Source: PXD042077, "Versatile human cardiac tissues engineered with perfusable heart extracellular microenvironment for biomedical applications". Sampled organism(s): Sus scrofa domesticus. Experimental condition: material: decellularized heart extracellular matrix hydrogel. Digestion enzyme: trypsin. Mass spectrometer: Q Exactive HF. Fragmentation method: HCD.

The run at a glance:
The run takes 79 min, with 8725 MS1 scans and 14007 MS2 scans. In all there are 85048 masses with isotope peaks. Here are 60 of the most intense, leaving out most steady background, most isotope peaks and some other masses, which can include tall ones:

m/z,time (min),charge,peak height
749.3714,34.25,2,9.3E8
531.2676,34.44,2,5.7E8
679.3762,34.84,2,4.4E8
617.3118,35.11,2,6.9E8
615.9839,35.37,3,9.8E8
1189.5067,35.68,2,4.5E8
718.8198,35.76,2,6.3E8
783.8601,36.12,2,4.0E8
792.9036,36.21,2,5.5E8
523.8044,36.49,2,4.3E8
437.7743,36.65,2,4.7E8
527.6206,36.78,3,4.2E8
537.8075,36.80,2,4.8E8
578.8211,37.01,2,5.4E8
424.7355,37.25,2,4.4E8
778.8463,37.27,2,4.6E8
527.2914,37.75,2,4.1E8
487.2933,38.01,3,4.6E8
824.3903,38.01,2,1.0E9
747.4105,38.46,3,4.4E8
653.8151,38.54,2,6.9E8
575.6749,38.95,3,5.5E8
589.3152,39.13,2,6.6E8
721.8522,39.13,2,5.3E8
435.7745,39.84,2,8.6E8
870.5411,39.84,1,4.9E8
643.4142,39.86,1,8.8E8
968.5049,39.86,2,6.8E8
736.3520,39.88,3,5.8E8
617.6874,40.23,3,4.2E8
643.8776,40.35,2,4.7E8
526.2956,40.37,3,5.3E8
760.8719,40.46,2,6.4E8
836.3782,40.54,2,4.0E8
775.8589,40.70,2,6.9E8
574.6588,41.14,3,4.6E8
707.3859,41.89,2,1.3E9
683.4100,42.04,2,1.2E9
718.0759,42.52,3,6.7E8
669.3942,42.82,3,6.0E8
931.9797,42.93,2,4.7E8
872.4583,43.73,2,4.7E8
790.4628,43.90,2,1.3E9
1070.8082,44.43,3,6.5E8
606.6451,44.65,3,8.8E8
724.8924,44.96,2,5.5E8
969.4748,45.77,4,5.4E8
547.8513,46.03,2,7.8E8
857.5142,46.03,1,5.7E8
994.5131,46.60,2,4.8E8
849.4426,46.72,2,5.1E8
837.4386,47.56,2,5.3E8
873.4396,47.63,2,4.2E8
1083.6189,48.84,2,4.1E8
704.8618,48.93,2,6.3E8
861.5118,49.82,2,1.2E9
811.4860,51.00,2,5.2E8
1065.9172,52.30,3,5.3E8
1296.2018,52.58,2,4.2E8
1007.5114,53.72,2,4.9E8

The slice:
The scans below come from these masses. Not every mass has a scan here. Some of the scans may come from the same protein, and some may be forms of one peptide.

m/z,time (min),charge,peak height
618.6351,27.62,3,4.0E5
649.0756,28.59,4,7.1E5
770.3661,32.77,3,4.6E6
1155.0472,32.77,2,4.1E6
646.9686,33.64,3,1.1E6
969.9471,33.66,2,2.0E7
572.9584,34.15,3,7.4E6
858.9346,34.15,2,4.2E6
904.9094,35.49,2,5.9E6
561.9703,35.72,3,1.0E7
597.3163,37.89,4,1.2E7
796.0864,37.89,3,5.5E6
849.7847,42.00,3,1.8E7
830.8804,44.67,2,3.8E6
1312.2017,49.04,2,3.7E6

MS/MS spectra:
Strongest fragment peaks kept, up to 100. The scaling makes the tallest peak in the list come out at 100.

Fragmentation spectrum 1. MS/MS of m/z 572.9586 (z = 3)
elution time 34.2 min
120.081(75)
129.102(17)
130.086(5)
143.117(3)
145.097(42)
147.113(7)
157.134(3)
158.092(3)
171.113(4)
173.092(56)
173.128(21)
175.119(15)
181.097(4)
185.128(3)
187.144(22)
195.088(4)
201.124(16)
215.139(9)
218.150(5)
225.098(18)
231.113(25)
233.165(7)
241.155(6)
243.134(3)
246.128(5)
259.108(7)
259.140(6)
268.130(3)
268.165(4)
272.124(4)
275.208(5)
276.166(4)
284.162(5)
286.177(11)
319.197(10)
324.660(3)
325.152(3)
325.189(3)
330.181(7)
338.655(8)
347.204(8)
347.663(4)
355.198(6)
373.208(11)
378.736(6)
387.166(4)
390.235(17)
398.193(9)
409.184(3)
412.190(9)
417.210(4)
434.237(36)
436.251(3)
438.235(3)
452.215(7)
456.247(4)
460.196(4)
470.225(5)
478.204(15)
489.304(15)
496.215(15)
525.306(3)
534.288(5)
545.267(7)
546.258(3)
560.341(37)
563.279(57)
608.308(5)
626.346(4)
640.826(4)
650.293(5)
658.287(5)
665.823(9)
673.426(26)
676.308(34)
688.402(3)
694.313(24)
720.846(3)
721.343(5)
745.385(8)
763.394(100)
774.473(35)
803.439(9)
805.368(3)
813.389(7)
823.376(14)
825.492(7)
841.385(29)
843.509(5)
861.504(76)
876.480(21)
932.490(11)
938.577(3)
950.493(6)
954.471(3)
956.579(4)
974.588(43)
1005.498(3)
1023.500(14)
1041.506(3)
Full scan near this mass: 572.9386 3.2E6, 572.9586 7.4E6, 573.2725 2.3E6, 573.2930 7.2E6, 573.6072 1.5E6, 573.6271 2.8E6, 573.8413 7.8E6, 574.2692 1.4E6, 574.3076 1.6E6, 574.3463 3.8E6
Fragment ions: y1 = 175.119, y2 = 276.166, y3 = 347.204, y4 = 434.237, y5 = 563.279, y7 = 763.394, y8 = 876.480, b2 = 225.098, b4 = 409.184, b5 = 496.215, b7 = 694.313, b7++ = 347.663, b8 = 841.385, b9 = 954.471, b10 = 1041.506, y1-NH3 = 158.092, y2-NH3 = 259.140, y3-NH3 = 330.181, y4-NH3 = 417.210, y5-H2O = 545.267, y5-NH3 = 546.258, y7-H2O = 745.385, b5-H2O = 478.204, b7-H2O = 676.308, b7-H2O++ = 338.655, b8-H2O = 823.376, b8-H2O++ = 412.190, b10-H2O = 1023.500, a8 = 813.389, internal-IS-CO = 173.128, internal-IS = 201.124, internal-IE-CO = 215.139, internal-IE = 243.134, internal-SPS = 272.124, internal-PSSPT = 470.225, F immonium = 120.081
Peptide candidates:
1. HSPSSPTFISIESATR - 0.99
From: Xin actin binding repeat containing 1 (XIRP1, A0A8D1GT57)
Probably mixed in: TALSTIAVATAK, charge 2, m/z 573.84; its peaks: y1 = 147.113, b2 = 173.092, y2 = 218.150, b3 = 286.177, y3 = 319.197, b4 = 373.208, y4 = 390.235, y5 = 489.304, y6 = 560.341, y7 = 673.426, y8 = 774.473, y9 = 861.504, y10 = 974.588

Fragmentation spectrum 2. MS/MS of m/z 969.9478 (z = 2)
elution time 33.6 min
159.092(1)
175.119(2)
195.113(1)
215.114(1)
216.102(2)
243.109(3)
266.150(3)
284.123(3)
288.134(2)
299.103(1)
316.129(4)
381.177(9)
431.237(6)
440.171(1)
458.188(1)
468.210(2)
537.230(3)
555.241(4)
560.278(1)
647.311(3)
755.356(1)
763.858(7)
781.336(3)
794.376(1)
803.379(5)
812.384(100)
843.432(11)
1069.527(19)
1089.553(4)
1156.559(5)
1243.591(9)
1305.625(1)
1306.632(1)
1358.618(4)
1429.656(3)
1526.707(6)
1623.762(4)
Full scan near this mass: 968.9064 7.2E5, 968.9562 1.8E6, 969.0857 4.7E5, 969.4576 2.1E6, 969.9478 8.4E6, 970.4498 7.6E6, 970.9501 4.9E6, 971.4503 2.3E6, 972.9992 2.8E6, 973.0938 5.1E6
Fragment ions: y1 = 175.119, y4 = 431.237, y5 = 560.278, y6 = 647.311, y8 = 843.432, y10 = 1069.527, y11 = 1156.559, y12 = 1243.591, y13 = 1358.618, y14 = 1429.656, y15 = 1526.707, y15++ = 763.858, y16 = 1623.762, y16++ = 812.384, b2 = 316.129, y16-H2O++ = 803.379, a2 = 288.134, internal-PP = 195.113, internal-PPA = 266.150, internal-PAD = 284.123, internal-PPAD = 381.177, internal-PADSS = 458.188, internal-PPADS = 468.210, internal-PPADSS = 555.241, W immonium = 159.092
Peptide candidates:
1. WEPPADSSPEPVSEGAQR - 0.99
From: Xin actin binding repeat containing 1 (XIRP1, A0A8D1GT57)

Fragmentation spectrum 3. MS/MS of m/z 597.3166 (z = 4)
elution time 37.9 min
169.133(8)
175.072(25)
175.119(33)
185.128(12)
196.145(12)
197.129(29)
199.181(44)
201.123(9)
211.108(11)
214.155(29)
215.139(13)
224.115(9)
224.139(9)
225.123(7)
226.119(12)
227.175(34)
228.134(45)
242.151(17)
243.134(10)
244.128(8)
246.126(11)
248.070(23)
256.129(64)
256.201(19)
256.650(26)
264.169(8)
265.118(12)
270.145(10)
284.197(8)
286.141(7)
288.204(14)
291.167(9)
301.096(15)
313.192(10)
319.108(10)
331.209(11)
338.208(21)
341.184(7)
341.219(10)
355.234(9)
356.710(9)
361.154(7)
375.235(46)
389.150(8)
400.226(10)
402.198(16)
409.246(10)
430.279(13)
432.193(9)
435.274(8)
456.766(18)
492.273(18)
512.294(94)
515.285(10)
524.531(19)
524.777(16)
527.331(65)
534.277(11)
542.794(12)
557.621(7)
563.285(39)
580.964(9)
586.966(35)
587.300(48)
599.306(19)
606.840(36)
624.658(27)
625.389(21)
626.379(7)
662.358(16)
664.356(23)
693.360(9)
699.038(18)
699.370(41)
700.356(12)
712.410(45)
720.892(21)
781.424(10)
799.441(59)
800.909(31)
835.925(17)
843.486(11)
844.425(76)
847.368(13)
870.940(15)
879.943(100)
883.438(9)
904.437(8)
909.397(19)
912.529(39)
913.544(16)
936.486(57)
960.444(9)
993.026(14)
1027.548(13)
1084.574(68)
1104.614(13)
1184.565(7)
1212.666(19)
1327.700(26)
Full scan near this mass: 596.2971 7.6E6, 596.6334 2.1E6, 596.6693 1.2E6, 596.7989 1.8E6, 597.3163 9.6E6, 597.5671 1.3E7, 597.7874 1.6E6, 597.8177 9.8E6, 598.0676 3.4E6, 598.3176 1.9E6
Fragment ions: y1 = 175.119, y2 = 288.204, y3 = 375.235, y4 = 512.294, y4++ = 256.650, y5++ = 313.192, y6 = 712.410, y6++ = 356.710, y7 = 799.441, y7++ = 400.226, y8 = 912.529, y8++ = 456.766, y9 = 1027.548, y10 = 1084.574, y10++ = 542.794, y11 = 1212.666, y11++ = 606.840, y12 = 1327.700, y12++ = 664.356, y13++ = 720.892, y14++ = 800.909, y14+++ = 534.277, y15++ = 844.425, y15+++ = 563.285, y16++ = 879.943, y16+++ = 586.966, y17++ = 936.486, y17+++ = 624.658, y18++ = 993.026, y18+++ = 662.358, b2 = 175.072, b4 = 402.198, b5 = 515.285, b20+++ = 700.356, y7-H2O = 781.424, y16-H2O++ = 870.940, b3-H2O = 256.129, internal-LA = 185.128, internal-LL-CO = 199.181, internal-LS = 201.123, internal-QL-CO = 214.155, internal-LL = 227.175, internal-VQ = 228.134, internal-QL = 242.151, internal-DK = 244.128, internal-SC[Carbamidomethyl] = 248.070, internal-GDL = 286.141, internal-ASC[Carbamidomethyl]-H2O = 301.096, internal-ASC[Carbamidomethyl] = 319.108, internal-VQL = 341.219, internal-QLL = 355.234, internal-SC[Carbamidomethyl]I = 361.154, internal-C[Carbamidomethyl]ID = 389.150, internal-LASC[Carbamidomethyl] = 432.193, y16+++ M+1 = 587.300
Peptide candidates:
1. SSVQLLASC[Carbamidomethyl]IDKGDLSSLHSLR - 0.99
From: Xin actin binding repeat containing 1 (XIRP1, A0A8D1GT57)

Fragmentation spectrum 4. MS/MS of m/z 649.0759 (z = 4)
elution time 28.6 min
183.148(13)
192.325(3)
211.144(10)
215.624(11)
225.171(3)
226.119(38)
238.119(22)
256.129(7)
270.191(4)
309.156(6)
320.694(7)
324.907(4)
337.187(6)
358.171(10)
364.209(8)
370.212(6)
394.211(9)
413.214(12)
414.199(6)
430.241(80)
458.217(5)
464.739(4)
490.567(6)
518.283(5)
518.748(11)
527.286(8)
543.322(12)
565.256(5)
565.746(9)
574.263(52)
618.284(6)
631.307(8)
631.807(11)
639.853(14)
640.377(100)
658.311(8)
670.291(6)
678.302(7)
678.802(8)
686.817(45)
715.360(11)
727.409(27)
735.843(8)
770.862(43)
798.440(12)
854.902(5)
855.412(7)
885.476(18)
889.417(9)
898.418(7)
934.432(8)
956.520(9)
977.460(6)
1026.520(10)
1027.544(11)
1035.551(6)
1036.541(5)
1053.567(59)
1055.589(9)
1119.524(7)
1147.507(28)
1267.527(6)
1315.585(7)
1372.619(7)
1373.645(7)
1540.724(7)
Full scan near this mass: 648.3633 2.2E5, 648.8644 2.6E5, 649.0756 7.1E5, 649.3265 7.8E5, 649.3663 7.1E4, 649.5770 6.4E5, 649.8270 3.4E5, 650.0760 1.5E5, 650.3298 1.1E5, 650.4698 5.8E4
Fragment ions: y4 = 430.241, y4++ = 215.624, y5 = 543.322, y6 = 640.377, y6++ = 320.694, y7 = 727.409, y7++ = 364.209, y8 = 798.440, y9 = 885.476, y10 = 956.520, y11 = 1053.567, y11++ = 527.286, b6 = 715.360, b10 = 1147.507, b10++ = 574.263, b12 = 1372.619, b12++ = 686.817, b12+++ = 458.217, b13+++ = 490.567, b14 = 1540.724, b14++ = 770.862, b16++ = 854.902, b17++ = 898.418, b19++ = 977.460, y4-NH3 = 413.214, y11-H2O = 1035.551, y11-NH3 = 1036.541, y11-H2O++ = 518.283, b10-H2O++ = 565.256, b10-NH3++ = 565.746, b12-NH3++ = 678.302, b17-H2O++ = 889.417, a10 = 1119.524, internal-PL-CO = 183.148, internal-PL = 211.144, internal-QP = 226.119, internal-PAS-H2O = 238.119, internal-PAS = 256.129, internal-PAPA = 337.187, internal-PQPA = 394.211, internal-PASAS = 414.199, b12-NH3++ M+1 = 678.802
Peptide candidates:
1. KREATEC[Carbamidomethyl]SGQPQPAPASASPLPTGR - 0.99
From: Xin actin binding repeat containing 1 (XIRP1, A0A8D1GT57)

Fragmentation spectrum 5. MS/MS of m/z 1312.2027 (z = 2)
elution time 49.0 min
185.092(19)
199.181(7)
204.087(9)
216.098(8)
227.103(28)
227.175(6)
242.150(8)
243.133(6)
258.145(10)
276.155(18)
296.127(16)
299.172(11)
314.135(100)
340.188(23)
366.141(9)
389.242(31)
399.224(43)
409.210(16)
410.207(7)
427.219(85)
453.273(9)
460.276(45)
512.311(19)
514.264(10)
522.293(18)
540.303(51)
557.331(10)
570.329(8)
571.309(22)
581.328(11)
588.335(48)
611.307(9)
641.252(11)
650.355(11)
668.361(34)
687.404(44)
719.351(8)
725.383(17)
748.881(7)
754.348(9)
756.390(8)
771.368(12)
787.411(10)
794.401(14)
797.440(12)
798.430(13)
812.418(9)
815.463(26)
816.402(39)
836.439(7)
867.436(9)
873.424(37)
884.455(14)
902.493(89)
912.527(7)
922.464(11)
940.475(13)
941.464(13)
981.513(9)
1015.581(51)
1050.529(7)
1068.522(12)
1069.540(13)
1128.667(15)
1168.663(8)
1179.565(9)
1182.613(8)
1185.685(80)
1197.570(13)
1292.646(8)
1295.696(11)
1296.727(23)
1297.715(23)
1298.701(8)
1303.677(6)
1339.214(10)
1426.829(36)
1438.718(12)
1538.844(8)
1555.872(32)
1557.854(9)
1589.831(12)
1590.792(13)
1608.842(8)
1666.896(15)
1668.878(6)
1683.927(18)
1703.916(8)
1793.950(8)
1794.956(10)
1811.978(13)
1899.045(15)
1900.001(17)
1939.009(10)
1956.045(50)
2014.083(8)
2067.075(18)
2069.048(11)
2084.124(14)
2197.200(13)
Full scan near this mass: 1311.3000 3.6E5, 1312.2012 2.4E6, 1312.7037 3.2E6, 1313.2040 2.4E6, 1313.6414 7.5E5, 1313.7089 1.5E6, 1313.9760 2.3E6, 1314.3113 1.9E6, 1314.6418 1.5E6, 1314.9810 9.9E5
Fragment ions: y2 = 276.155, y3 = 389.242, y4 = 460.276, y5 = 588.335, y6 = 687.404, y7 = 815.463, y8 = 902.493, y9 = 1015.581, y10 = 1128.667, y11 = 1185.685, y13 = 1426.829, y14 = 1555.872, y15 = 1683.927, y16 = 1811.978, y18 = 1956.045, y20 = 2197.200, b2 = 185.092, b3 = 314.135, b4 = 427.219, b5 = 540.303, b6 = 668.361, b7 = 725.383, b8 = 812.418, b9 = 940.475, b11 = 1197.570, b13 = 1438.718, y2-H2O = 258.145, y5-H2O = 570.329, y5-NH3 = 571.309, y7-NH3 = 798.430, y11-NH3 = 1168.663, y12-NH3 = 1296.727, y14-NH3 = 1538.844, y15-NH3 = 1666.896, y16-NH3 = 1794.956, y18-NH3 = 1939.009, y19-NH3 = 2067.075, b3-H2O = 296.127, b4-H2O = 409.210, b5-H2O = 522.293, b6-H2O = 650.355, b8-H2O = 794.401, b9-H2O = 922.464, b10-H2O = 1050.529, b11-H2O = 1179.565, b12-H2O = 1292.646, a4 = 399.224, a5 = 512.311, parent-NH3++ = 1303.677, internal-IL-CO = 199.181, internal-SQ = 216.098, internal-PE = 227.103, internal-IL = 227.175, internal-LQ = 242.150, internal-EI = 243.133, internal-LQG = 299.172, internal-PEI = 340.188, internal-PEIL = 453.273, internal-PEILQ = 581.328
Peptide candidates:
1. SPEILQGSQQELQGLLSQVQALEK - 0.99
From: Xin actin binding repeat containing 1 (XIRP1, A0A8D1GT57)

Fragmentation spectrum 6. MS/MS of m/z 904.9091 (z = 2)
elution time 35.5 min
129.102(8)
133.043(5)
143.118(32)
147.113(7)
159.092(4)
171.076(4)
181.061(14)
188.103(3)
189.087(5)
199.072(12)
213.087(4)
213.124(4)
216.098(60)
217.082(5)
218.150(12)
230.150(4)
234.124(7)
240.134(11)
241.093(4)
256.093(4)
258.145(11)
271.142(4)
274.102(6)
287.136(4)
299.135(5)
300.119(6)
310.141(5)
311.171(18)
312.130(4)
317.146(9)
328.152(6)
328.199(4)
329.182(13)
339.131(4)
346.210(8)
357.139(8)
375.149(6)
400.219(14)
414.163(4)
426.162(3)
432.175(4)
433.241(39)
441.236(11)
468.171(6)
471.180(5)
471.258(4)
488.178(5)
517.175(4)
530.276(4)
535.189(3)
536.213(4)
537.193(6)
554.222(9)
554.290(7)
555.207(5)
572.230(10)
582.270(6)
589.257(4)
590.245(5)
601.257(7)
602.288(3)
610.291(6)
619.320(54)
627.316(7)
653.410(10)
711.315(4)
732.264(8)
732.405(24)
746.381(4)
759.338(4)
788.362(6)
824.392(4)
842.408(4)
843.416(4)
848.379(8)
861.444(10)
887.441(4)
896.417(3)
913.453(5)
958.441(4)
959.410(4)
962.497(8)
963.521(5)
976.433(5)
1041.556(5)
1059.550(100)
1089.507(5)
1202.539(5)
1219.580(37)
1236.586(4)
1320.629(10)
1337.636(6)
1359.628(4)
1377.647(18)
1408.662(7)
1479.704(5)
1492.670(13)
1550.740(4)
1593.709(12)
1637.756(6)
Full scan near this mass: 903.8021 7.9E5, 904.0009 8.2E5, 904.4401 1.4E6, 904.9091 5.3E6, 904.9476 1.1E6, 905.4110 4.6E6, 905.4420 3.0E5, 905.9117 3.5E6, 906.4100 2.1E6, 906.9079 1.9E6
Fragment ions: y1 = 147.113, y2 = 218.150, y3 = 346.210, y4 = 433.241, y5 = 619.320, y6 = 732.405, y7 = 861.444, y8 = 962.497, y9 = 1059.550, y9++ = 530.276, y10 = 1219.580, y10++ = 610.291, y11 = 1320.629, y12 = 1377.647, y13 = 1492.670, y14 = 1593.709, b2 = 216.098, b3 = 317.146, b4 = 432.175, b6 = 590.245, y1-H2O = 129.102, y3-H2O = 328.199, y3-NH3 = 329.182, y5-NH3 = 602.288, y12-H2O = 1359.628, y14-H2O++ = 788.362, b2-NH3 = 199.072, b3-H2O = 299.135, b3-NH3 = 300.119, b4-H2O = 414.163, b5-H2O = 471.180, b6-H2O = 572.230, b7-H2O = 732.264, a2 = 188.103, internal-TD-CO = 189.087, internal-TD = 217.082, internal-TDG-H2O = 256.093, internal-TDG = 274.102, internal-SQA = 287.136, internal-PTE-H2O = 310.141, internal-PTE = 328.152, internal-TDGT = 375.149, internal-PTEI = 441.236, internal-C[Carbamidomethyl]PTE = 488.178, internal-PTEIW = 627.316, C(cam) immonium = 133.043, W immonium = 159.092
Peptide candidates:
1. SQTDGTC[Carbamidomethyl]PTEIWSQAK - 0.99
From: Xin actin binding repeat containing 1 (XIRP1, A0A8D1GT57)

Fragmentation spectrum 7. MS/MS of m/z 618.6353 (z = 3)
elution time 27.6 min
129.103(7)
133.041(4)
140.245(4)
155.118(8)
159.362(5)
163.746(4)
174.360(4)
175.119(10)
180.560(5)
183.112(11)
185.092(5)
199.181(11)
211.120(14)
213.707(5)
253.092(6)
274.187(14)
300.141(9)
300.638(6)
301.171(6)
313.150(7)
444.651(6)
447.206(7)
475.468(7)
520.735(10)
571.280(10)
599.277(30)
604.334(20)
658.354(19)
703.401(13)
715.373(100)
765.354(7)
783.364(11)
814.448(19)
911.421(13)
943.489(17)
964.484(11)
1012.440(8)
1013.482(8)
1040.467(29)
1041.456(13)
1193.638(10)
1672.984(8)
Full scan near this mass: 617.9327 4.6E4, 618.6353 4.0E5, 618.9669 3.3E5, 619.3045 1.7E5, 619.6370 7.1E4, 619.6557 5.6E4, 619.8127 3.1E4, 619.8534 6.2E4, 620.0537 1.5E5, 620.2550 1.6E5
Fragment ions: y1 = 175.119, y2 = 274.187, y5++ = 301.171, y6 = 658.354, y7 = 715.373, y8 = 814.448, y9 = 943.489, y14++ = 765.354, b5 = 599.277, b5++ = 300.141, b7 = 783.364, b8 = 911.421, b9 = 1040.467, b9++ = 520.735, y11-NH3++ = 571.280, b2-NH3 = 211.120, b8-H2O++ = 447.206, internal-PS = 185.092, internal-PSQ = 313.150
Peptide candidates:
1. ARPNC[Carbamidomethyl]PSQEVGGPTEVR - 0.99
From: Xin actin binding repeat containing 1 (XIRP1, A0A8D1GT57)

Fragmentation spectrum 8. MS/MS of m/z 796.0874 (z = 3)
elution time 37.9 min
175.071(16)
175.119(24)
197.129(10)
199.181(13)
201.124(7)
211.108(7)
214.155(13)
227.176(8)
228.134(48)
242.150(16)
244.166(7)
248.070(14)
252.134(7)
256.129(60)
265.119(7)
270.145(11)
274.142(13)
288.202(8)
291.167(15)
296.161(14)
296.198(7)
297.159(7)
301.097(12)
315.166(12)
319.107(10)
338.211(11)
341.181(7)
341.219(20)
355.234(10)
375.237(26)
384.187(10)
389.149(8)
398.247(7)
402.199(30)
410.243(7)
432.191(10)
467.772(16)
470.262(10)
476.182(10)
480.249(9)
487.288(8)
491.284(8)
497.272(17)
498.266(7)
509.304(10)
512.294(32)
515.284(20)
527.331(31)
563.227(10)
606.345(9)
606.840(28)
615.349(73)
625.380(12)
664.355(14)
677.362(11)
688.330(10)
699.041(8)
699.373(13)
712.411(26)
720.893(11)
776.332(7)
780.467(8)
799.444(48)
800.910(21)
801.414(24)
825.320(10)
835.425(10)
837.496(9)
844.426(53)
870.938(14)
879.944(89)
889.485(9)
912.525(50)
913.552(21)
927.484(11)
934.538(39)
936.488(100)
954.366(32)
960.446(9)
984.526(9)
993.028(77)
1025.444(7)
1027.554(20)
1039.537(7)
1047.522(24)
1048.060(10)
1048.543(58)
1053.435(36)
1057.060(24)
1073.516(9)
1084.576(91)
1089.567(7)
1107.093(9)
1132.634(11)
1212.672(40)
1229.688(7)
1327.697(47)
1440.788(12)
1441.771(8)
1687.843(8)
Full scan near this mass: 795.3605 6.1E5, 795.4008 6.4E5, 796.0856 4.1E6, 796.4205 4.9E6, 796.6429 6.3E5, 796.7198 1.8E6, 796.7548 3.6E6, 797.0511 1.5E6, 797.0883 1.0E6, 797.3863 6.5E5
Same neutral mass as scan 3, at another charge and at about the same time. Shared peaks include scan 3's y12, y12++, y13++, y14++, y15++, y16++, y17++ and y18++.
Fragment ions: y1 = 175.119, y2 = 288.202, y3 = 375.237, y4 = 512.294, y5 = 625.380, y6 = 712.411, y7 = 799.444, y8 = 912.525, y9 = 1027.554, y10 = 1084.576, y11 = 1212.672, y11++ = 606.840, y12 = 1327.697, y12++ = 664.355, y13 = 1440.788, y13++ = 720.893, y14++ = 800.910, y15 = 1687.843, y15++ = 844.426, y16++ = 879.944, y17++ = 936.488, y18++ = 993.028, y19++ = 1057.060, b2 = 175.071, b3 = 274.142, b4 = 402.199, b5 = 515.284, y15-H2O++ = 835.425, y16-H2O++ = 870.938, y17-H2O++ = 927.484, y19-H2O++ = 1048.060, y19-NH3++ = 1048.543, b3-H2O = 256.129, b4-H2O = 384.187, b5-H2O = 497.272, a5 = 487.288, internal-LL-CO = 199.181, internal-LS = 201.124, internal-QL-CO = 214.155, internal-LL = 227.176, internal-VQ = 228.134, internal-QL = 242.150, internal-SC[Carbamidomethyl] = 248.070, internal-SVQ-H2O = 297.159, internal-ASC[Carbamidomethyl]-H2O = 301.097, internal-SVQ = 315.166, internal-ASC[Carbamidomethyl] = 319.107, internal-VQL = 341.219, internal-QLL = 355.234, internal-C[Carbamidomethyl]ID = 389.149, internal-LASC[Carbamidomethyl] = 432.191, internal-SC[Carbamidomethyl]ID = 476.182, y14++ M+1 = 801.414
Peptide candidates:
1. SSVQLLASC[Carbamidomethyl]IDKGDLSSLHSLR - 0.99
From: Xin actin binding repeat containing 1 (XIRP1, A0A8D1GT57)

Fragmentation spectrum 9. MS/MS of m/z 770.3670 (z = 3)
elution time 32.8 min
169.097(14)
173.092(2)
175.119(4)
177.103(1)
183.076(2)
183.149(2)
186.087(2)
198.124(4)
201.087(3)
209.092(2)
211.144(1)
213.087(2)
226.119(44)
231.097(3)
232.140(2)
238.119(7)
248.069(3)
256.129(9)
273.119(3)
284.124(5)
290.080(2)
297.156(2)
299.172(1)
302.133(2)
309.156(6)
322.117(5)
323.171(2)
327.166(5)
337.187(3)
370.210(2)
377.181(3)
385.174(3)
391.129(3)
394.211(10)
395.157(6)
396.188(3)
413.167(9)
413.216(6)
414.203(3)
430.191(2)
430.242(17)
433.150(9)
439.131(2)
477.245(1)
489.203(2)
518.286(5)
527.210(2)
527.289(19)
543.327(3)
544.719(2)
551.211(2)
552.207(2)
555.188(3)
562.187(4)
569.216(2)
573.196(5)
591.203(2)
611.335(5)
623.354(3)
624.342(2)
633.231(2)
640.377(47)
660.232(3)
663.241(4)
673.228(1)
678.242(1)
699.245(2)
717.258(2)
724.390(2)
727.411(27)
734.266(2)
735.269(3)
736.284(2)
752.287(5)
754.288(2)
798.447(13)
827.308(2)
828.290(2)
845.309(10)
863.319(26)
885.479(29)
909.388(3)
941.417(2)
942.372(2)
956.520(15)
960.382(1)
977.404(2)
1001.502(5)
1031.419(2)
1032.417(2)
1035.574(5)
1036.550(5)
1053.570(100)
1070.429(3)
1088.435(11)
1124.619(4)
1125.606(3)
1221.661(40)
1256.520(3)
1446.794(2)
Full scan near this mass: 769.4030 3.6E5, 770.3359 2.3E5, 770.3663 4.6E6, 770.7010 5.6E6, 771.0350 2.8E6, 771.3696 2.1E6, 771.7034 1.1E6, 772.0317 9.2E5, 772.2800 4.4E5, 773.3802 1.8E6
Compared with scan 4, this peptide measures about 284.20 Da lighter. The peaks in common include that scan's y5, y6, y7, y8, y9, y10, y11 and y11++. Moved by the same mass: scan 4's b10 to 863.319 (b8 here), b12 to 1088.435 (b10 here), b14 to 1256.520 (b12 here).
Fragment ions: y1 = 175.119, y2 = 232.140, y4 = 430.242, y5 = 543.327, y6 = 640.377, y7 = 727.411, y8 = 798.447, y9 = 885.479, y10 = 956.520, y11 = 1053.570, y11++ = 527.289, y12 = 1124.619, y13 = 1221.661, y13++ = 611.335, b2 = 201.087, b3 = 302.133, b5 = 591.203, b6 = 678.242, b7 = 735.269, b8 = 863.319, b9 = 960.382, b10 = 1088.435, b12 = 1256.520, y4-NH3 = 413.216, y6-NH3 = 623.354, y11-H2O = 1035.574, y11-NH3 = 1036.550, y11-H2O++ = 518.286, b2-H2O = 183.076, b3-H2O = 284.124, b4-H2O = 413.167, b5-H2O = 573.196, b6-H2O = 660.232, b7-H2O = 717.258, b8-H2O = 845.309, b9-H2O = 942.372, b10-H2O = 1070.429, a2 = 173.092, internal-PA = 169.097, internal-PL-CO = 183.149, internal-GQ = 186.087, internal-QP-CO = 198.124, internal-PL = 211.144, internal-TE-H2O = 213.087, internal-QP = 226.119, internal-TE = 231.097, internal-PAS-H2O = 238.119, internal-C[Carbamidomethyl]S = 248.069, internal-PAS = 256.129, internal-SGQ = 273.119, internal-EC[Carbamidomethyl] = 290.080, internal-QPA = 297.156, internal-PQP = 323.171, internal-APAS = 327.166, internal-PAPA = 337.187, internal-TEC[Carbamidomethyl] = 391.129, internal-PQPA = 394.211, internal-C[Carbamidomethyl]SGQ = 433.150
Peptide candidates:
1. EATEC[Carbamidomethyl]SGQPQPAPASASPLPTGR - 0.99
From: Xin actin binding repeat containing 1 (XIRP1, A0A8D1GT57)

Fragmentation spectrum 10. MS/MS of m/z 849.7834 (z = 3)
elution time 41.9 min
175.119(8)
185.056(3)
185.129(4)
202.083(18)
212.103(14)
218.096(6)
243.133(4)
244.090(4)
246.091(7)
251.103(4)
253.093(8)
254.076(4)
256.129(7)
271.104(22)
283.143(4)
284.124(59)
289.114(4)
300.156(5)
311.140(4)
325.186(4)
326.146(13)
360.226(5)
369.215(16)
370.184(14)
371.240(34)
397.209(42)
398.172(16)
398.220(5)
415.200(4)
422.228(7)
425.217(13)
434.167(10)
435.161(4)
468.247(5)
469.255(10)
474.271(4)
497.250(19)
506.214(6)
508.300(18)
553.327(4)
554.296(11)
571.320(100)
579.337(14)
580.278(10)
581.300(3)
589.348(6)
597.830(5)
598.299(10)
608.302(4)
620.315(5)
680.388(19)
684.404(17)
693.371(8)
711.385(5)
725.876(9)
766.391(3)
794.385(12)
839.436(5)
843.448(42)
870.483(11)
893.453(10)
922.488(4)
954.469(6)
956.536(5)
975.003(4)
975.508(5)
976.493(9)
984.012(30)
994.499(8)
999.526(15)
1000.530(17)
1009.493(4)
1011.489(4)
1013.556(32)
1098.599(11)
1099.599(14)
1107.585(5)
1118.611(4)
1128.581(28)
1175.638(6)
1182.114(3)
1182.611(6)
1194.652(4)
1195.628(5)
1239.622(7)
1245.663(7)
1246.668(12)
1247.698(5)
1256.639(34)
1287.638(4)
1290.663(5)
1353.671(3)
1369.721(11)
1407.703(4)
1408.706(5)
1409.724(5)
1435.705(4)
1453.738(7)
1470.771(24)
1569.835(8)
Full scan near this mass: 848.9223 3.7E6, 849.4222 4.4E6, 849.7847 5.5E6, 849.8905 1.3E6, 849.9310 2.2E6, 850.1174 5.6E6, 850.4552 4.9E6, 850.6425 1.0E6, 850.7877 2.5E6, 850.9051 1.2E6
Fragment ions: y1 = 175.119, y3 = 371.240, y4 = 508.300, y5 = 579.337, y6 = 680.388, y7 = 843.448, y7++ = 422.228, y8 = 956.536, y9 = 1013.556, y10 = 1128.581, y11 = 1256.639, y12 = 1369.721, y13 = 1470.771, y14 = 1569.835, y18++ = 984.012, y22++ = 1182.114, b2 = 185.129, b5 = 468.247, y11-NH3 = 1239.622, y11-NH3++ = 620.315, y13-NH3 = 1453.738, y18-H2O++ = 975.003, internal-PGG = 212.103, internal-PGE = 284.124, internal-GEL = 300.156, internal-LPGG = 325.186, internal-LPGE = 397.209, internal-PGGWV = 497.250, internal-PGGWVT = 598.299, y18-H2O++ M+1 = 975.508, y22++ M+1 = 1182.611
Peptide candidates:
1. ALPGELPGGWVTIQDGIYTAHPVR - 0.99
From: Xin actin binding repeat containing 1 (XIRP1, A0A8D1GT57)
Probably mixed in: NSSYFVEWIPNNVK, charge 2, m/z 848.92; its peaks: b2 = 202.083, b3 = 289.114, y3 = 360.226, y4 = 474.271, y5 = 571.320, y6 = 684.404, y7 = 870.483, y8 = 999.526, y9 = 1098.599, y10 = 1245.663

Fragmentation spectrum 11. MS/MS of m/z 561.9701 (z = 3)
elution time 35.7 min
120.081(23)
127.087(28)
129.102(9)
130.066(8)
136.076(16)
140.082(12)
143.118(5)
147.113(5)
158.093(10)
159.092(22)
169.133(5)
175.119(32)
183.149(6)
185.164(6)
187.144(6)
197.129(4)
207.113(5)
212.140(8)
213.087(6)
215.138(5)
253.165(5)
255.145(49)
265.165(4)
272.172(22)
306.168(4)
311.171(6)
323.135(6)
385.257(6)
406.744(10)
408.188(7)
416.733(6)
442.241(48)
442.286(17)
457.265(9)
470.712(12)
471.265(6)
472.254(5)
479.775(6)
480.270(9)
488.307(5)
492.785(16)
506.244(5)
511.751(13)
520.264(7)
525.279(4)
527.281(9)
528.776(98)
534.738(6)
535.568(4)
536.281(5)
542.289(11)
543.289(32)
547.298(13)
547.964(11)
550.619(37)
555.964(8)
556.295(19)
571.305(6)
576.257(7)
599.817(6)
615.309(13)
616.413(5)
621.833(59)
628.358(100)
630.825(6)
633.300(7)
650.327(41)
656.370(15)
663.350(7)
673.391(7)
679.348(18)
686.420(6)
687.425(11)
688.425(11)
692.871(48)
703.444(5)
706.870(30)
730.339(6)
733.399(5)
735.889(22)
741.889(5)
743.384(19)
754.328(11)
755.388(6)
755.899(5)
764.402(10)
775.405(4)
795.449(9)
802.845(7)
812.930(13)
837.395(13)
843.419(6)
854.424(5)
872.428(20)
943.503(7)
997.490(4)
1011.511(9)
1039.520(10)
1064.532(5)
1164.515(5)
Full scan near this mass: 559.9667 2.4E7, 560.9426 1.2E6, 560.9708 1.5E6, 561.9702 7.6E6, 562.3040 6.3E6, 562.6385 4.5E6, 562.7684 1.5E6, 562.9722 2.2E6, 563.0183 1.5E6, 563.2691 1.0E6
Fragment ions: y1 = 175.119, y2 = 272.172, y3 = 385.257, y5 = 628.358, y6 = 743.384, y7 = 872.428, y9++ = 571.305, y10++ = 621.833, y11++ = 679.348, y12++ = 735.889, b3 = 442.241, b4 = 543.289, b5 = 656.370, b6++ = 406.744, b7++ = 471.265, b8++ = 528.776, b10++ = 650.327, b11++ = 706.870, b12++ = 755.388, y1-NH3 = 158.093, y2-NH3 = 255.145, y5-NH3++ = 306.168, y7-H2O = 854.424, y8-NH3 = 1011.511, b4-H2O = 525.279, b6-NH3 = 795.449, b8-NH3 = 1039.520, b8-NH3++ = 520.264, parent-H2O+++ = 555.964, parent-NH3+++ = 556.295, internal-TL-CO = 187.144, internal-TL-H2O = 197.129, internal-TL = 215.138, W immonium = 159.092
Peptide candidates:
1. [Carbamidomethyl]-RLDTLREDWGLPR - 0.70
From: Xin actin binding repeat containing 1 (XIRP1, A0A8D1GT57), if the peptide is right

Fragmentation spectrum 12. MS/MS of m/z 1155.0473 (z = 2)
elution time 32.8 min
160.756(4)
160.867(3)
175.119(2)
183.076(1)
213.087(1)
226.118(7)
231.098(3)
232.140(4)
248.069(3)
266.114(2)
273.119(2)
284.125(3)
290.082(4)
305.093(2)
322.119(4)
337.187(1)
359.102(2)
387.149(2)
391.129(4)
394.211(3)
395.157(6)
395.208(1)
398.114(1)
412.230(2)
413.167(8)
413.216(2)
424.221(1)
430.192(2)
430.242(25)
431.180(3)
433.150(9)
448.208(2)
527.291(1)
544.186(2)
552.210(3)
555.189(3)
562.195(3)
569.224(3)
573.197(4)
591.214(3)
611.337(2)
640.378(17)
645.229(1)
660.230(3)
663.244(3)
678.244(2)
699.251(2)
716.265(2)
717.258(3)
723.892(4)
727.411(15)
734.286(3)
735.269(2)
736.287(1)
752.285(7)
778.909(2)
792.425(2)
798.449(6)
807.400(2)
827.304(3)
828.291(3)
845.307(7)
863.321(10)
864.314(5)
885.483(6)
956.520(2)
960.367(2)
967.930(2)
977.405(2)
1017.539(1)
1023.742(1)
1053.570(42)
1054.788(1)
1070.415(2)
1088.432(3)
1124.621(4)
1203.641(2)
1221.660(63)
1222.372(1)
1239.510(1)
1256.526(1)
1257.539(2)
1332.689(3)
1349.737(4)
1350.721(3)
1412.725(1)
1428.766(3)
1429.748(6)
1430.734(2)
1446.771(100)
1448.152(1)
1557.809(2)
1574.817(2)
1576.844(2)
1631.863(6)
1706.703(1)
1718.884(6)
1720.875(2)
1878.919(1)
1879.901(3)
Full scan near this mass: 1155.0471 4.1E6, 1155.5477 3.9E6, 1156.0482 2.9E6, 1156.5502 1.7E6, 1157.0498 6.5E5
The same neutral mass as scan 9, in a different charge state and at about the same time. Recurring here: that scan's y8, y9, y10, y11, y11++, y12, y13 and y13++.
Fragment ions: y1 = 175.119, y2 = 232.140, y4 = 430.242, y6 = 640.378, y7 = 727.411, y8 = 798.449, y9 = 885.483, y10 = 956.520, y11 = 1053.570, y11++ = 527.291, y12 = 1124.621, y13 = 1221.660, y13++ = 611.337, y14 = 1349.737, y15 = 1446.771, y15++ = 723.892, y16 = 1574.817, y17 = 1631.863, y18 = 1718.884, y19 = 1878.919, b4 = 431.180, b5 = 591.214, b6 = 678.244, b7 = 735.269, b8 = 863.321, b9 = 960.367, b10 = 1088.432, b12 = 1256.526, y4-H2O = 412.230, y4-NH3 = 413.216, y13-H2O = 1203.641, y14-NH3 = 1332.689, y15-H2O = 1428.766, y15-NH3 = 1429.748, y16-NH3 = 1557.809, y16-H2O++ = 778.909, b2-H2O = 183.076, b3-H2O = 284.125, b4-H2O = 413.167, b5-H2O = 573.197, b6-H2O = 660.230, b7-H2O = 717.258, b8-H2O = 845.307, b10-H2O = 1070.415, b12-NH3 = 1239.510, internal-TE-H2O = 213.087, internal-QP = 226.118, internal-TE = 231.098, internal-C[Carbamidomethyl]S = 248.069, internal-SGQ = 273.119, internal-EC[Carbamidomethyl] = 290.082, internal-C[Carbamidomethyl]SG = 305.093, internal-PAPA = 337.187, internal-TEC[Carbamidomethyl] = 391.129, internal-PQPA = 394.211, internal-PAPAS = 424.221, internal-C[Carbamidomethyl]SGQ = 433.150, b12 M+1 = 1257.539
Peptide candidates:
1. EATEC[Carbamidomethyl]SGQPQPAPASASPLPTGR - 0.99
From: Xin actin binding repeat containing 1 (XIRP1, A0A8D1GT57)

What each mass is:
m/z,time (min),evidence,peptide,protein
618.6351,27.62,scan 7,ARPNC[Carbamidomethyl]PSQEVGGPTEVR,XIRP1
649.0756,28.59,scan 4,KREATEC[Carbamidomethyl]SGQPQPAPASASPLPTGR,XIRP1
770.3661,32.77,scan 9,EATEC[Carbamidomethyl]SGQPQPAPASASPLPTGR,XIRP1
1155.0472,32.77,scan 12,EATEC[Carbamidomethyl]SGQPQPAPASASPLPTGR,XIRP1
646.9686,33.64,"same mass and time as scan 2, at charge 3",WEPPADSSPEPVSEGAQR,XIRP1
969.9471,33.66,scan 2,WEPPADSSPEPVSEGAQR,XIRP1
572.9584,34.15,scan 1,HSPSSPTFISIESATR,XIRP1
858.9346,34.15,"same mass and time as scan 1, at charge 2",HSPSSPTFISIESATR,XIRP1
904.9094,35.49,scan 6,SQTDGTC[Carbamidomethyl]PTEIWSQAK,XIRP1
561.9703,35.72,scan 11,[Carbamidomethyl]-RLDTLREDWGLPR (uncertain),"XIRP1, if the peptide is right"
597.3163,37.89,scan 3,SSVQLLASC[Carbamidomethyl]IDKGDLSSLHSLR,XIRP1
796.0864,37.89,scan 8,SSVQLLASC[Carbamidomethyl]IDKGDLSSLHSLR,XIRP1
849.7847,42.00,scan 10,ALPGELPGGWVTIQDGIYTAHPVR,XIRP1
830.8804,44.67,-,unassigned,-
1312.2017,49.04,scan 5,SPEILQGSQQELQGLLSQVQALEK,XIRP1

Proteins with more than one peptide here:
- Scans 1, 2, 3, 4, 5, 6, 7, 8, 9, 10 and 12: 9 peptides of Xin actin binding repeat containing 1 (XIRP1, A0A8D1GT57). These scans cover residues 950-989, 1143-1166, 1479-1502, 1612-1644, 1683-1698 and 1739-1763 of its 1861 residues. Scan 11 may belong here too.